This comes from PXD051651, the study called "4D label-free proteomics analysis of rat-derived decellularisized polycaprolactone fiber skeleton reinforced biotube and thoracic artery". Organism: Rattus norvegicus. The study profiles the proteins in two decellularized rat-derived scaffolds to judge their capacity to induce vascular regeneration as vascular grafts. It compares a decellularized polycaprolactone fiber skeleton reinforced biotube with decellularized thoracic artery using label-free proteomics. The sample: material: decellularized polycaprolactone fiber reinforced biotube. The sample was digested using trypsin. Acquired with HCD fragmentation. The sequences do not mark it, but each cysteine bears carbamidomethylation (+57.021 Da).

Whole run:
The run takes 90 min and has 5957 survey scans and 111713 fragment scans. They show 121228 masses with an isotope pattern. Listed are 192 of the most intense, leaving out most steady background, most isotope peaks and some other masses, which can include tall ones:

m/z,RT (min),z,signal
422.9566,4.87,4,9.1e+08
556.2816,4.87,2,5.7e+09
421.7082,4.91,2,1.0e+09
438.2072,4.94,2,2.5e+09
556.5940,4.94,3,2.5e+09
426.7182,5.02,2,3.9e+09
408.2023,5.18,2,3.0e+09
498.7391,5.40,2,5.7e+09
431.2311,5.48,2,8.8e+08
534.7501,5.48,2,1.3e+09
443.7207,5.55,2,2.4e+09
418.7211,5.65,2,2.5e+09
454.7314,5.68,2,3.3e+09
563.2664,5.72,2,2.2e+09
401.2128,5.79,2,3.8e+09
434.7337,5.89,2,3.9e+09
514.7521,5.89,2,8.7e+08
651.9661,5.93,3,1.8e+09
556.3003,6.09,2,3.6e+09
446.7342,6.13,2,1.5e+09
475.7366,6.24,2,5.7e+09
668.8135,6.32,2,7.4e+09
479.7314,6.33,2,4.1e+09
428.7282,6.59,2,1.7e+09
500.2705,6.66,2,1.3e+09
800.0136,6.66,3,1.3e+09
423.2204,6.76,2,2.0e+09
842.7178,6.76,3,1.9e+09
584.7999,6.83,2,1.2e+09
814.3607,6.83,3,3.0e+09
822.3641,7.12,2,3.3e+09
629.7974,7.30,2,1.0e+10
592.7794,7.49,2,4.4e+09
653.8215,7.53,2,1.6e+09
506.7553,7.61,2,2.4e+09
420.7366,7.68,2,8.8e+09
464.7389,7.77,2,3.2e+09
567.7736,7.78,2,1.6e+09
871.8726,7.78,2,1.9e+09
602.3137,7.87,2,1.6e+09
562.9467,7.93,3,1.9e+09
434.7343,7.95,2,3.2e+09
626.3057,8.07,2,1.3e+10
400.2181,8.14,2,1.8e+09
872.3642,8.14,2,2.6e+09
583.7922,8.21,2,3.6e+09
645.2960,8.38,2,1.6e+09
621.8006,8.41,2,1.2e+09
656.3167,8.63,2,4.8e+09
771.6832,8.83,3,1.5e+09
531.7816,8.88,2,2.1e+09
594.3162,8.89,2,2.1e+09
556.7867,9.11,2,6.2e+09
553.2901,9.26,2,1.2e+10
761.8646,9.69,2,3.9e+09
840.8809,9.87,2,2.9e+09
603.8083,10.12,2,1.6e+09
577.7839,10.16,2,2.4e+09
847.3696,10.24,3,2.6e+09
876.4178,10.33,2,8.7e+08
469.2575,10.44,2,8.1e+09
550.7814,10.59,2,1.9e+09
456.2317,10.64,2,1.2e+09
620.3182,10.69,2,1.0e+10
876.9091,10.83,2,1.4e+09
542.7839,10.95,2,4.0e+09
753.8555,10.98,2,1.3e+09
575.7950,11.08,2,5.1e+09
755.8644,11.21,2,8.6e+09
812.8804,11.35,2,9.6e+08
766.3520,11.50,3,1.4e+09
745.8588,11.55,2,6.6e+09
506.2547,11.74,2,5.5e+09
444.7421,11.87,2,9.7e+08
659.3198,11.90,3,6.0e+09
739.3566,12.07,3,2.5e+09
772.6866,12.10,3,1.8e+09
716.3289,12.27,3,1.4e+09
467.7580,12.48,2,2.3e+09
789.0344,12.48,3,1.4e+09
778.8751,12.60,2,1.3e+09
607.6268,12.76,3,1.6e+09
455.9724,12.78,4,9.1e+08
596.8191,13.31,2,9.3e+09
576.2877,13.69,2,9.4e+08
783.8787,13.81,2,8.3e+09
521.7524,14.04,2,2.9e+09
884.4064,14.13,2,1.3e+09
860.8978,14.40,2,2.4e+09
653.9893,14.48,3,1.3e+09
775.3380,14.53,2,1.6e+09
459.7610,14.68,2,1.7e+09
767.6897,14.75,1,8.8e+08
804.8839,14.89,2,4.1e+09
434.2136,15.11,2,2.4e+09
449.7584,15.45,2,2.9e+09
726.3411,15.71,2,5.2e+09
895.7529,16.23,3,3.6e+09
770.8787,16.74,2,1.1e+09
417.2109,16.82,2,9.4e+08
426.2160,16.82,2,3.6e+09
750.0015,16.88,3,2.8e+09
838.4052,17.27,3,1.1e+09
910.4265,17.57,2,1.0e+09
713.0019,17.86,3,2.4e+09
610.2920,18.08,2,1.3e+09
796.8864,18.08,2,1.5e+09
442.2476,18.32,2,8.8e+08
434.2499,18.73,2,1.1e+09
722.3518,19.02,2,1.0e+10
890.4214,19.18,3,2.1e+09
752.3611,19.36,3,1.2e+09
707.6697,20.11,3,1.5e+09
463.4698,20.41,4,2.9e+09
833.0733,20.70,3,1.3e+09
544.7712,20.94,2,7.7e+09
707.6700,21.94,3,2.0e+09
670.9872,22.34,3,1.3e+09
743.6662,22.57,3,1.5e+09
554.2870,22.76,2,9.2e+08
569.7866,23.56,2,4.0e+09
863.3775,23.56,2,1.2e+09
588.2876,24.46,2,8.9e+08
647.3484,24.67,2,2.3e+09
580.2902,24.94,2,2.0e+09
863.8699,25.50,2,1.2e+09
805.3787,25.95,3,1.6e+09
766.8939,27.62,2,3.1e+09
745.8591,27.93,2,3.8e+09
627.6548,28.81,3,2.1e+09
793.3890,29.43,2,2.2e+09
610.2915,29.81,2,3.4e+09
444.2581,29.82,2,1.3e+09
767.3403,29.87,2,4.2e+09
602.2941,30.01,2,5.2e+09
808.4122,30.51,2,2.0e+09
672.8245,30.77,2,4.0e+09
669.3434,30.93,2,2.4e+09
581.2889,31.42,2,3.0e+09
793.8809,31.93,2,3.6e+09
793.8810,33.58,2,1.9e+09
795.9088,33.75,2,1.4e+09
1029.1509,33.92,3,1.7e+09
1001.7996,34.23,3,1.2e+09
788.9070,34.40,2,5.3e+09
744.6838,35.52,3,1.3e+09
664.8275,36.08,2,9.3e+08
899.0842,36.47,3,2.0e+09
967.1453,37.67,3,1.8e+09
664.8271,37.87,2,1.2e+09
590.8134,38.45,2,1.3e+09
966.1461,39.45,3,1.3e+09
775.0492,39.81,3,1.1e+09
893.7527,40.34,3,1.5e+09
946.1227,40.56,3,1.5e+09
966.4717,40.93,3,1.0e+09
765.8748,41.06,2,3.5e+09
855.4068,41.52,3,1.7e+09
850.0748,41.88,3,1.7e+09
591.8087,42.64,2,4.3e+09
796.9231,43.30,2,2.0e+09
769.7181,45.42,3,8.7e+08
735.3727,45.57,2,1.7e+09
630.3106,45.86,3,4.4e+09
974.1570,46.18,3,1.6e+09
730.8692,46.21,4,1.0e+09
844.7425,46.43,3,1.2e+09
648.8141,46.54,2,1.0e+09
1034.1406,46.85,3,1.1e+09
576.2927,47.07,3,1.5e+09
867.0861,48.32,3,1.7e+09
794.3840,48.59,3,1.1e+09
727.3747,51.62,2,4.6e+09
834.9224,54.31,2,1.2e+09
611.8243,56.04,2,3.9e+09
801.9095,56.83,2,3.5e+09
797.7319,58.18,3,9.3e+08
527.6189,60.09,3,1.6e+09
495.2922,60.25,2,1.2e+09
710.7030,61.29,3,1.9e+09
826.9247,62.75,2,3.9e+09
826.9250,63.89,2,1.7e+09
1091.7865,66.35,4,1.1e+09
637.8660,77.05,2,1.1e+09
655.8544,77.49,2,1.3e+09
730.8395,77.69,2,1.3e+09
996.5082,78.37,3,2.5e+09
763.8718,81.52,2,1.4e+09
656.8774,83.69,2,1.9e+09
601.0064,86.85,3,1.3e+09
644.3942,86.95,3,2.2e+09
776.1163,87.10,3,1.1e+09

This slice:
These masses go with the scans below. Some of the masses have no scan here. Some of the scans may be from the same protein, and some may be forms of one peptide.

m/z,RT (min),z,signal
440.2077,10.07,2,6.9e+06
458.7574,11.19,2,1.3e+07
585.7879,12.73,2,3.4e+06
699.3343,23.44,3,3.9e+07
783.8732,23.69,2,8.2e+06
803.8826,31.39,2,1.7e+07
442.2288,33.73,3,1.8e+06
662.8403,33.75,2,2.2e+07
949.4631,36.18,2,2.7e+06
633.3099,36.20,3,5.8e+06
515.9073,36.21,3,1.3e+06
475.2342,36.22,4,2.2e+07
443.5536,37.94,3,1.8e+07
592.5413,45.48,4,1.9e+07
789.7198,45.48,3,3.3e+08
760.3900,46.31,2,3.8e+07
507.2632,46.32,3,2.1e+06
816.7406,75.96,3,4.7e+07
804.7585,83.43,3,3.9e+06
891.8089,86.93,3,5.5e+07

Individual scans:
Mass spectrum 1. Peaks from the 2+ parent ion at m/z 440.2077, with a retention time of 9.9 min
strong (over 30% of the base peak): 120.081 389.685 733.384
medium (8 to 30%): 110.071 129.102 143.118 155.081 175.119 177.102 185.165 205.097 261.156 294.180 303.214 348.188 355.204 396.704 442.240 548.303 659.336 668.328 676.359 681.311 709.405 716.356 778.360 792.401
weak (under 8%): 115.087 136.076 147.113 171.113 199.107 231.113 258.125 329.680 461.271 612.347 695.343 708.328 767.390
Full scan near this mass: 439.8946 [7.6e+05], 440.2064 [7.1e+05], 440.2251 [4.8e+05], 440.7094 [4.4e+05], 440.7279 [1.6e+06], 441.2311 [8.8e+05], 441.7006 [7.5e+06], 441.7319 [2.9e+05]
Fragment annotation: imm F (120.081), y1-H2O (129.102), y1 (147.113), a2 (171.113), b2 (199.107), y2 (294.180), y6 2+ (389.685), y5 (681.311), y6 (778.360)
Proposed peptides: {"TPEEEFK": "90%"}
Source protein: Collagen type XII alpha 1 chain (Col12a1, A0A0G2KAJ7)

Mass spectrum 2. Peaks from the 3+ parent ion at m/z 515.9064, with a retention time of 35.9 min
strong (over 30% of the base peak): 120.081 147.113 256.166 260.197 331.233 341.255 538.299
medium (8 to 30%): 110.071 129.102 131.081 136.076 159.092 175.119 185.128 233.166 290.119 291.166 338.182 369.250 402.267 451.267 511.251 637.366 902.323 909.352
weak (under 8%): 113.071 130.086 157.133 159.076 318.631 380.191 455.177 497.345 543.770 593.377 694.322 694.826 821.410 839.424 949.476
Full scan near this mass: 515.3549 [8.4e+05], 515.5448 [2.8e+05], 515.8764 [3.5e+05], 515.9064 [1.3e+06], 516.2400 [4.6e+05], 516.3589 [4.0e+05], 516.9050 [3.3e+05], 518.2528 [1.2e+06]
Fragment annotation: imm H (110.071), a2 (131.081), imm Y (136.076), b2 (159.076), imm W (159.092), y1 (175.119), b5-H2O 2+ (290.119), b6-H2O 2+ (318.631), y2 (338.182), y3 (451.267), b9 2+ (455.177), y4 (538.299), y10 2+ (543.770), y5 (637.366), y12 2+ (694.322), y12 2+ iso1 (694.826), y7 (821.410), b9 (909.352), y9 (949.476)
Proposed peptides: {"GTWDHGAS(-h2o)DVSLYR": "40%", "GTWDHGASD(-h2o)VSLYR": "30%", "GTWD(-h2o)HGASDVSLYR": "5%", "something unlisted": "25%"}
Source protein: Collagen type XII alpha 1 chain (Col12a1, A0A0G2KAJ7), if the peptide is right

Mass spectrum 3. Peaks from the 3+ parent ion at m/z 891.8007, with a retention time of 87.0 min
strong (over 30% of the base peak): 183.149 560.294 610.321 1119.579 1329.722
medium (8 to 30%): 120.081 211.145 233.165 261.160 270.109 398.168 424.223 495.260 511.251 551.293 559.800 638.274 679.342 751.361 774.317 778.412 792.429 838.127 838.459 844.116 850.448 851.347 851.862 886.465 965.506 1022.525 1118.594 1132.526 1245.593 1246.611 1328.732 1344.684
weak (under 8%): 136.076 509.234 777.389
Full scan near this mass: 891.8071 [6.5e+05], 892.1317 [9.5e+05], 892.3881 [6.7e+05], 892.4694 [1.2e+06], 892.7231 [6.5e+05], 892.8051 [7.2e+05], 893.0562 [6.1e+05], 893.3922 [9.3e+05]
Fragment annotation: imm F (120.081), imm Y (136.076), internal PI-CO (183.149), internal PI (211.145), a2 (233.165), b2 (261.160), b3 (424.223), b4 (495.260), internal PAGGPE (509.234), y10-H2O 2+ (551.293), y10 2+ (560.294), b8 (777.389), y8 (965.506), y9 (1022.525), y10 (1119.579), b11 (1132.526), y12 (1329.722), b13 (1344.684)
Proposed peptides: {"LFYAPAGGPEELVPIPGNTN(deam)YAILR": "45%", "LFYAPAGGPEELVPIPGN(deam)TNYAILR": "40%", "something unlisted": "15%"}
Source protein: Collagen type XII alpha 1 chain (Col12a1, A0A0G2KAJ7)

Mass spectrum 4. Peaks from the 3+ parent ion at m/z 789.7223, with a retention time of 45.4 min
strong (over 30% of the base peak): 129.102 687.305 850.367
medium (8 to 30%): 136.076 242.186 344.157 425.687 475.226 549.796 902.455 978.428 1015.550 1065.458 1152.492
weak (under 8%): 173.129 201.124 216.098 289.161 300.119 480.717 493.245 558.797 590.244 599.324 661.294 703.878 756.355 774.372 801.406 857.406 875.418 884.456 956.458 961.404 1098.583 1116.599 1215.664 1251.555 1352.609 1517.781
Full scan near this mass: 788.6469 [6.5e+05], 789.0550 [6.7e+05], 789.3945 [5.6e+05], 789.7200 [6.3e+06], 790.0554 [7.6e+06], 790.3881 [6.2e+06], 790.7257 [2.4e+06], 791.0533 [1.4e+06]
Fragment annotation: imm Y (136.076), internal TV-CO (173.129), internal TV (201.124), internal SQ (216.098), b2 (242.186), y3 (289.161), internal PDS (300.119), y7 2+ (344.157), y8 2+ (425.687), y5 (475.226), y9-H2O 2+ (480.717), b10-H2O 2+ (549.796), b10 2+ (558.797), b11-H2O 2+ (599.324), y7 (687.305), b7 (801.406), y8 (850.367), b8-H2O (884.456), b8 (902.455), y9-NH3 (961.404), y9 (978.428), b9 (1015.550), y10 (1065.458), b10-H2O (1098.583), b10 (1116.599), y11 (1152.492), b11 (1215.664), y12 (1251.555), y13 (1352.609), b14 (1517.781)
Proposed peptides: {"LKPDSPYTITVSSQYPDGEGGR": "99%"}
Source protein: Collagen type XII alpha 1 chain (Col12a1, A0A0G2KAJ7)

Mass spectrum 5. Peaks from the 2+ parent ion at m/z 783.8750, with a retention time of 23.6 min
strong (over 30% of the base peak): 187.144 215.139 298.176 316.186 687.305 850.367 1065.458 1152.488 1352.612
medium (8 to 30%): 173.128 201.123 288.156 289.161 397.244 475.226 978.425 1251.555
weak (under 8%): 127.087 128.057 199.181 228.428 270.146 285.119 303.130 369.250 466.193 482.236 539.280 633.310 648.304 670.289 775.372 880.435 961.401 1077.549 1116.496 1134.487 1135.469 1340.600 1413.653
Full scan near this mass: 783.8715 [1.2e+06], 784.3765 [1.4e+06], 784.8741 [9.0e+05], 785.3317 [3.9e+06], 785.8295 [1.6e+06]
Compared with scan 4, this peptide measures about 800.41 Da lighter. Shared peaks include that scan's y5, y7, y8, y9, y10, y11, y12 and y13. Shifted by that mass: scan 4's b9 to 215.139 (b2 here), b10 to 316.186 (b3 here).
Fragment annotation: internal TV-CO (173.128), a2 (187.144), internal TV (201.123), b2 (215.139), internal TVS-H2O (270.146), internal SSQ-H2O (285.119), internal TVS (288.156), y3 (289.161), b3-H2O (298.176), internal SSQ (303.130), b3 (316.186), b4-H2O (397.244), internal SSQY (466.193), y5 (475.226), y7 (687.305), y8 (850.367), b8 (880.435), y9-NH3 (961.401), y9 (978.425), y10 (1065.458), y11-H2O (1134.487), y11-NH3 (1135.469), y11 (1152.488), y12 (1251.555), y13 (1352.612)
Proposed peptides: {"TITVSSQYPDGEGGR": "99%"}
Source protein: Collagen type XII alpha 1 chain (Col12a1, A0A0G2KAJ7)

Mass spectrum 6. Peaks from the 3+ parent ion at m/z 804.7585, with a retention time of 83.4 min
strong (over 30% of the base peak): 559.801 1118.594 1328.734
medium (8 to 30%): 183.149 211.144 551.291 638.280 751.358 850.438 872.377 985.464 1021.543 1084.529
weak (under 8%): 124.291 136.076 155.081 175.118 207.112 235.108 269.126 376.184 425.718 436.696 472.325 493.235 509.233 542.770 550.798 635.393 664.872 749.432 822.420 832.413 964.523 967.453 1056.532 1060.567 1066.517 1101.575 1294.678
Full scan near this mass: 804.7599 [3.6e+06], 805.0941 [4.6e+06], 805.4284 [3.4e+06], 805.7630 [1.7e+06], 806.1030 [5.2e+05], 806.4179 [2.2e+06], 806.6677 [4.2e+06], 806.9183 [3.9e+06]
Fragment annotation: imm Y (136.076), internal GP (155.081), y1 (175.118), internal PI-CO (183.149), a2 (207.112), internal PI (211.144), b2 (235.108), internal PGN (269.126), y4 (472.325), internal PAGGPE (509.233), y10-H2O 2+ (550.798), y10-NH3 2+ (551.291), y10 2+ (559.801), y5 (635.393), y12 2+ (664.872), y6 (749.432), b9 (872.377), y8 (964.523), b10-H2O (967.453), b10 (985.464), y9 (1021.543), a11 (1056.532), b11-H2O (1066.517), b11 (1084.529), y10-NH3 (1101.575), y10 (1118.594), b13 (1294.678), y12 (1328.734)
Proposed peptides: {"YAPAGGPEELVPIPGNTNYAILR": "99%"}
Source protein: Collagen type XII alpha 1 chain (Col12a1, A0A0G2KAJ7)

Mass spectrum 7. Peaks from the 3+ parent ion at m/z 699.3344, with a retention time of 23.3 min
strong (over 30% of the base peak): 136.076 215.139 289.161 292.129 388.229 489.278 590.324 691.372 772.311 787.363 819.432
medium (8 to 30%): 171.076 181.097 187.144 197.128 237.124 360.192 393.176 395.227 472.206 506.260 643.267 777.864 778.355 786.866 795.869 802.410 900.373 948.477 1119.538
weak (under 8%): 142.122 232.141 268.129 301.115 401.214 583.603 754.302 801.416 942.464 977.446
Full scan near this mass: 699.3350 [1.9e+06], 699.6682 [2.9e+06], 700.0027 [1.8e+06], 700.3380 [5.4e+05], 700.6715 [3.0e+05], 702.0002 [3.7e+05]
Fragment annotation: imm Y (136.076), a2 (187.144), b2-H2O (197.128), b2 (215.139), y2 (232.141), y3 (289.161), internal YQ (292.129), internal EGN (301.115), b3-H2O (360.192), y4 (388.229), internal TYQ (393.176), y8-H2O 2+ (401.214), internal PSTGE (472.206), y5 (489.278), b4 (506.260), y6 (590.324), y7 (691.372), y16-H2O 2+ (786.866), y16-NH3 2+ (787.363), y16 2+ (795.869), y8-H2O (801.416), y8-NH3 (802.410), y8 (819.432), y9 (948.477), y11 (1119.538)
Proposed peptides: {"ITYQPSTGEGNEQTTTVGGR": "99%"}
Source protein: Collagen type XII alpha 1 chain (Col12a1, A0A0G2KAJ7)

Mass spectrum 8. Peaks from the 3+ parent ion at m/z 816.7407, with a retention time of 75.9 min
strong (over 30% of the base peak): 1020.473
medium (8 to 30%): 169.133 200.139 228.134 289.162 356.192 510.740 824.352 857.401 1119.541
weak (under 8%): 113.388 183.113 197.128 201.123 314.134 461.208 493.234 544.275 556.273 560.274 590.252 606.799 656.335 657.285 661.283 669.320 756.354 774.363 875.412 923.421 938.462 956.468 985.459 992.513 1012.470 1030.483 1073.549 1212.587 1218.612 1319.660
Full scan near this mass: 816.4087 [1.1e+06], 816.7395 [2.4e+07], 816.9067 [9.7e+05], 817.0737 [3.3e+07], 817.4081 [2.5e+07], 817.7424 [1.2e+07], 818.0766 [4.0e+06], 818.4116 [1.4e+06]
Fragment annotation: internal VP-CO (169.133), internal TV-H2O (183.113), internal VP (197.128), a2 (200.139), internal TV (201.123), b2 (228.134), y3 (289.162), internal PDT (314.134), b3 (356.192), y5 (461.208), y10 2+ (510.740), y11 2+ (560.274), y6 (590.252), y7 (661.283), b6 (669.320), y8 (824.352), y9 (923.421), b9-H2O (1012.470), y10 (1020.473), b9 (1030.483), y11 (1119.541), b11-H2O (1212.587), y12 (1218.612), y13 (1319.660)
Proposed peptides: {"NLQPDTPYTVTVVPVYAEGDGGR": "99%"}
Source protein: Collagen type XII alpha 1 chain (Col12a1, A0A0G2KAJ7)

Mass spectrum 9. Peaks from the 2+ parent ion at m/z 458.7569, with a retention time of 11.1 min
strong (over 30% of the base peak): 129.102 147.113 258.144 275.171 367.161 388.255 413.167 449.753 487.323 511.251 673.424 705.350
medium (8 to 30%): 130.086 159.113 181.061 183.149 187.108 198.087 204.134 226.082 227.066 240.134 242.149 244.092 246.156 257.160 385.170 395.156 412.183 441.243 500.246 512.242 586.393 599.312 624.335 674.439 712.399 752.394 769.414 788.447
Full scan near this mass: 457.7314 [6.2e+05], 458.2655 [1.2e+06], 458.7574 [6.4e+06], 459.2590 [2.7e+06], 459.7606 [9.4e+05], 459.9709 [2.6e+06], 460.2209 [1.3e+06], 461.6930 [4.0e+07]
Fragment annotation: y1-H2O (129.102), y1-NH3 (130.086), y1 (147.113), internal SV-CO (159.113), internal SV (187.108), b2-H2O (226.082), b2-NH3 (227.066), internal LQ (242.149), b2 (244.092), y2-H2O (257.160), y2-NH3 (258.144), y2 (275.171), y3 (388.255), b4-H2O (412.183), b4-NH3 (413.167), precursor-H2O 2+ (449.753), y4 (487.323), b5-H2O (511.251), y5 (586.393), b6-H2O (624.335), y6 (673.424), b7-H2O (752.394), y7 (788.447)
Proposed peptides: {"QN(deam)SVVLQK": "99%"}
Source protein: Collagen type XII alpha 1 chain (Col12a1, A0A0G2KAJ7)

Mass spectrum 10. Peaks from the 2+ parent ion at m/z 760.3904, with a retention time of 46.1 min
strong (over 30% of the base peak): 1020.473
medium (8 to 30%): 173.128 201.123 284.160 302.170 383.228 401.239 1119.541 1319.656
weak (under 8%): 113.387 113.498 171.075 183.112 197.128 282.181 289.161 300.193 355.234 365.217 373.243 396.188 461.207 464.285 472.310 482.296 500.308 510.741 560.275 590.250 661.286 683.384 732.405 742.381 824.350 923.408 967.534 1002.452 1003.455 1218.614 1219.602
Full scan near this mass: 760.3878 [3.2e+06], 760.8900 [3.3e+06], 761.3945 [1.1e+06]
Compared with scan 8, the neutral mass is about 928.43 Da lighter. Recurring here: that scan's y7, y8, y10, y10 2+, y11, y11 2+, y12 and y13.
Fragment annotation: a2 (173.128), b2-H2O (183.112), internal VP (197.128), b2 (201.123), internal VTV-H2O (282.181), b3-H2O (284.160), y3 (289.161), internal VTV (300.193), b3 (302.170), a4 (373.243), b4-H2O (383.228), b4 (401.239), y5 (461.207), a5 (472.310), b5-H2O (482.296), b5 (500.308), y10 2+ (510.741), y11 2+ (560.275), y6 (590.250), y7 (661.286), y8 (824.350), y10-H2O (1002.452), y10-NH3 (1003.455), y10 (1020.473), y11 (1119.541), y12 (1218.614), y13 (1319.656)
Proposed peptides: {"TVTVVPVYAEGDGGR": "99%"}
Source protein: Collagen type XII alpha 1 chain (Col12a1, A0A0G2KAJ7)

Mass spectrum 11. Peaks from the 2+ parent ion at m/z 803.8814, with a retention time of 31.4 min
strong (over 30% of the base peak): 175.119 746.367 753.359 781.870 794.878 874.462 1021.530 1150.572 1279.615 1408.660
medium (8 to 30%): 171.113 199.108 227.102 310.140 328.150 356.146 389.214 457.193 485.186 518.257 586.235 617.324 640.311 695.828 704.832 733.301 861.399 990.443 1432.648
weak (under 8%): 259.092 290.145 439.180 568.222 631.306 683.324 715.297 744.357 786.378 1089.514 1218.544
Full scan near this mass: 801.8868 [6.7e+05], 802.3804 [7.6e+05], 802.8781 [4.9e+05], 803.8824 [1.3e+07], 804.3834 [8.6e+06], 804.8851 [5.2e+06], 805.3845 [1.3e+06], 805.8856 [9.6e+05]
Compared with scan 1, the neutral mass is about 727.35 Da heavier. Recurring here: scan 1's b2. Shifted by that mass, divided by the ion's charge: scan 1's y1 to 874.462 (y7 here), y2 to 1021.530 (y8 here), y5 to 1408.660 (y11 here), y6 2+ to 753.359 (y12 2+ here).
Fragment annotation: a2 (171.113), y1 (175.119), b2 (199.108), internal PE (227.102), internal EE (259.092), y2 (290.145), b3-H2O (310.140), b3 (328.150), internal PEE (356.146), y3 (389.214), b4-H2O (439.180), b4 (457.193), internal PEEE (485.186), y4 (518.257), b5-H2O (568.222), b5 (586.235), y5 (617.324), y10-H2O 2+ (631.306), y10 2+ (640.311), y11-H2O 2+ (695.828), y11 2+ (704.832), b6-H2O (715.297), b6 (733.301), y12-H2O 2+ (744.357), y6 (746.367), y12 2+ (753.359), precursor-H2O 2+ (794.878), b7 (861.399), y7 (874.462), b8 (990.443), y8 (1021.530), b9 (1089.514), y9 (1150.572), b10 (1218.544), y10 (1279.615), y11 (1408.660), b12 (1432.648)
Proposed peptides: {"TPEEEFKEVEVDR": "99%"}
Source protein: Collagen type XII alpha 1 chain (Col12a1, A0A0G2KAJ7)

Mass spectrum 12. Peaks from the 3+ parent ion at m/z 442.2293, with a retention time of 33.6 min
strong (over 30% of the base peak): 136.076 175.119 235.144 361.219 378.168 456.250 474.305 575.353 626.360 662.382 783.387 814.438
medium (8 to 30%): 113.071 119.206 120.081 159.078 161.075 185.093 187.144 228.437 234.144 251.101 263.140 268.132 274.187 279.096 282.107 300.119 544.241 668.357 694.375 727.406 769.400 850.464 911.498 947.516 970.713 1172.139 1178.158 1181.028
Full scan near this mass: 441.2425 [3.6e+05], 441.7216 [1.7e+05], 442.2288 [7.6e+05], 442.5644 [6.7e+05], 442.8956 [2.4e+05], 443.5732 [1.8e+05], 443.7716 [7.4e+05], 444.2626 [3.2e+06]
Fragment annotation: imm Y (136.076), y1 (175.119), internal PS (185.093), a2 (235.144), internal YD-CO (251.101), b2 (263.140), y2 (274.187), internal YD (279.096), internal DPS-H2O (282.107), internal DPS (300.119), y3 (361.219), b3 (378.168), y4 (474.305), b5-H2O (544.241), y5 (575.353), y6 (662.382), y8 (850.464), y9 (947.516)
Proposed peptides: {"VYDPSTSTLSVR": "99%"}
Source protein: Collagen type XII alpha 1 chain (Col12a1, A0A0G2KAJ7)

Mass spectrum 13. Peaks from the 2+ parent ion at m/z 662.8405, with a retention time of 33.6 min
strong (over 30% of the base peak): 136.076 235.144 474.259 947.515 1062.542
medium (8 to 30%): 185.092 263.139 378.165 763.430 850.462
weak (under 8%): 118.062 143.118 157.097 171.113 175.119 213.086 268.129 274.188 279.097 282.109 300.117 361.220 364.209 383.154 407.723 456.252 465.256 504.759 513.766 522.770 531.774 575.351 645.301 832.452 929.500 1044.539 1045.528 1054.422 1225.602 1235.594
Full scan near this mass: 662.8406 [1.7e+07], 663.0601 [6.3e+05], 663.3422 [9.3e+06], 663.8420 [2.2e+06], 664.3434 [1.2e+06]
Same neutral mass as scan 12, at another charge and at about the same time. Shared peaks include scan 12's b2, b3, y1, y2, y3, y5, y8 and y9.
Fragment annotation: imm Y (136.076), internal PS-CO (157.097), y1 (175.119), internal PS (185.092), internal DP (213.086), a2 (235.144), b2 (263.139), y2 (274.188), internal YD (279.097), internal DPS-H2O (282.109), internal DPS (300.117), y3 (361.220), b3 (378.165), y9-H2O 2+ (465.256), y9 2+ (474.259), y10-H2O 2+ (522.770), y10 2+ (531.774), y5 (575.351), y7 (763.430), y8-H2O (832.452), y8 (850.462), y9-H2O (929.500), y9 (947.515), y10-H2O (1044.539), y10 (1062.542), y11 (1225.602)
Proposed peptides: {"VYDPSTSTLSVR": "99%"}
Source protein: Collagen type XII alpha 1 chain (Col12a1, A0A0G2KAJ7)

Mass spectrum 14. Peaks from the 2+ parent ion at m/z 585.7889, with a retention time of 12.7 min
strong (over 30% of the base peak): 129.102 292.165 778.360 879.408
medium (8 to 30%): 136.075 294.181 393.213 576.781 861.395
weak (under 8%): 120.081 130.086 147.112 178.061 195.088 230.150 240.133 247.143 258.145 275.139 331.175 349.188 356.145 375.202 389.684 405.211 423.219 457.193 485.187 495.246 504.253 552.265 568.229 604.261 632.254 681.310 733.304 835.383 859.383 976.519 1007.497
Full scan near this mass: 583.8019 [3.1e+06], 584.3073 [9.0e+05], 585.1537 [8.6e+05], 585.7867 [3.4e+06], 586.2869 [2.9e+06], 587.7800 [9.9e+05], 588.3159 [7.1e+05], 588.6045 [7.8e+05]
Relative to scan 1, the neutral mass is about 291.16 Da heavier. The peaks in common include scan 1's y1, y2, y5, y6 and y6 2+.
Fragment annotation: imm F (120.081), y1-H2O (129.102), y1-NH3 (130.086), imm Y (136.075), y1 (147.112), internal KT (230.150), b2-NH3 (275.139), b2 (292.165), y2 (294.181), internal PEE (356.145), b3-H2O (375.202), y6 2+ (389.684), b3 (393.213), y3-H2O (405.211), y3 (423.219), internal TPEE (457.193), internal PEEE (485.187), y8-H2O 2+ (495.246), y8 2+ (504.253), y4 (552.265), precursor-H2O 2+ (576.781), internal PEEEF (632.254), y5 (681.310), y6 (778.360), b7-H2O (859.383), y7-H2O (861.395), y7 (879.408), y8 (1007.497)
Proposed peptides: {"YKTPEEEFK": "99%"}
Source protein: Collagen type XII alpha 1 chain (Col12a1, A0A0G2KAJ7)

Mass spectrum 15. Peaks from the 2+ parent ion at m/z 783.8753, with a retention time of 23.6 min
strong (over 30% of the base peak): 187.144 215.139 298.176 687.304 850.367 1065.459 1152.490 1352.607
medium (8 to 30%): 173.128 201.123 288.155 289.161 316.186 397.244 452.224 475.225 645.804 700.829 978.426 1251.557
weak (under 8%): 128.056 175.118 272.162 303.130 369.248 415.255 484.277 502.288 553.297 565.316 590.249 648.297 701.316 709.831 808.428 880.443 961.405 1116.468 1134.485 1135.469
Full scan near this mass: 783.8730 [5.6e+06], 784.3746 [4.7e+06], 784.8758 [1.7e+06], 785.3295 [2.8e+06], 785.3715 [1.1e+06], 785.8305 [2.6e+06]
The same precursor as scan 5 and at about the same time. The peaks in common include scan 5's y5, y7, y8, y9, y10, y11, y12 and y13.
Fragment annotation: internal TV-CO (173.128), y1 (175.118), a2 (187.144), internal TV (201.123), b2 (215.139), internal TVS (288.155), y3 (289.161), b3-H2O (298.176), internal SSQ (303.130), b3 (316.186), b4-H2O (397.244), b4 (415.255), y5 (475.225), b5-H2O (484.277), b5 (502.288), y6 (590.249), y7 (687.304), y8 (850.367), b8 (880.443), y9-NH3 (961.405), y9 (978.426), y10 (1065.459), y11-H2O (1134.485), y11-NH3 (1135.469), y11 (1152.490), y12 (1251.557), y13 (1352.607)
Proposed peptides: {"TITVSSQYPDGEGGR": "99%"}
Source protein: Collagen type XII alpha 1 chain (Col12a1, A0A0G2KAJ7)

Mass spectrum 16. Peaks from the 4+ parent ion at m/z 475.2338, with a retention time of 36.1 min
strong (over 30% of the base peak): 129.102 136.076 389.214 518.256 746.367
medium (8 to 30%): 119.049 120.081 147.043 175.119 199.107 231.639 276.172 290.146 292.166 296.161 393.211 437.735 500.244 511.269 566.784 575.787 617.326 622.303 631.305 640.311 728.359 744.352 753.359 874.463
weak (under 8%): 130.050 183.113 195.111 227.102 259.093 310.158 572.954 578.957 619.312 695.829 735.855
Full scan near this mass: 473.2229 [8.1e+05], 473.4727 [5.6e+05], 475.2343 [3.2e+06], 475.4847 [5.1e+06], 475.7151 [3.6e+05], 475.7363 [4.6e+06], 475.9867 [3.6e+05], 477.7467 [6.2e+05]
Compared with scan 11, the neutral mass is about 291.16 Da heavier. Shared peaks include that scan's y2, y3, y4, y5, y6, y7, y10 2+ and y12 2+. Shifted by that mass: that scan's b3 to 619.312 (b5 here).
Fragment annotation: imm F (120.081), imm Y (136.076), y1 (175.119), y3 2+ (195.111), internal TP (199.107), internal PE (227.102), internal EE (259.093), internal FK (276.172), y2 (290.146), b2 (292.166), b5 2+ (310.158), y3 (389.214), b3 (393.211), y7 2+ (437.735), y4-H2O (500.244), y8 2+ (511.269), y4 (518.256), y9-H2O 2+ (566.784), y9 2+ (575.787), y14 3+ (578.957), y5 (617.326), b5 (619.312), y10-H2O 2+ (631.305), y10 2+ (640.311), y11-H2O 2+ (695.829), y6-H2O (728.359), y12-H2O 2+ (744.352), y6 (746.367), y12 2+ (753.359), y7 (874.463)
Proposed peptides: {"YKTPEEEFKEVEVDR": "99%"}
Source protein: Collagen type XII alpha 1 chain (Col12a1, A0A0G2KAJ7)

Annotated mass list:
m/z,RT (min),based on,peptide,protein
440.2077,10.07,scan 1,TPEEEFK,Col12a1
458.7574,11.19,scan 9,QN(deam)SVVLQK,Col12a1
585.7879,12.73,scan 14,YKTPEEEFK,Col12a1
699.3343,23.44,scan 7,ITYQPSTGEGNEQTTTVGGR,Col12a1
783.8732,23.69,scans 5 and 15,TITVSSQYPDGEGGR,Col12a1
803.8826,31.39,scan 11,TPEEEFKEVEVDR,Col12a1
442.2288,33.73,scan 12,VYDPSTSTLSVR,Col12a1
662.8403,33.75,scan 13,VYDPSTSTLSVR,Col12a1
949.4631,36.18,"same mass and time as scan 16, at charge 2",YKTPEEEFKEVEVDR,Col12a1
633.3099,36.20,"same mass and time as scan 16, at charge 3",YKTPEEEFKEVEVDR,Col12a1
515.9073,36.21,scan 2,GTWDHGAS(-h2o)DVSLYR (only a guess),"Col12a1, if the peptide is right"
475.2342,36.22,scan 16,YKTPEEEFKEVEVDR,Col12a1
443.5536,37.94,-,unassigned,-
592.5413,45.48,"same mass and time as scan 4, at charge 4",LKPDSPYTITVSSQYPDGEGGR,Col12a1
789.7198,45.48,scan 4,LKPDSPYTITVSSQYPDGEGGR,Col12a1
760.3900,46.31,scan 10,TVTVVPVYAEGDGGR,Col12a1
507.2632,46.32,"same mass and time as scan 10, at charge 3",TVTVVPVYAEGDGGR,Col12a1
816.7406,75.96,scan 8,NLQPDTPYTVTVVPVYAEGDGGR,Col12a1
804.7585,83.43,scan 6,YAPAGGPEELVPIPGNTNYAILR,Col12a1
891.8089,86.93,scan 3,LFYAPAGGPEELVPIPGNTN(deam)YAILR (site uncertain),Col12a1

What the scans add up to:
- Scans 1, 3, 4, 5, 6, 7, 8, 9, 10, 11, 12, 13, 14, 15 and 16: 13 peptides of Collagen type XII alpha 1 chain (Col12a1, A0A0G2KAJ7). These scans cover residues 1600-1614, 1787-1836, 1854-1865 and 1878-1925 of its 3064 residues. Scan 2 may belong here too.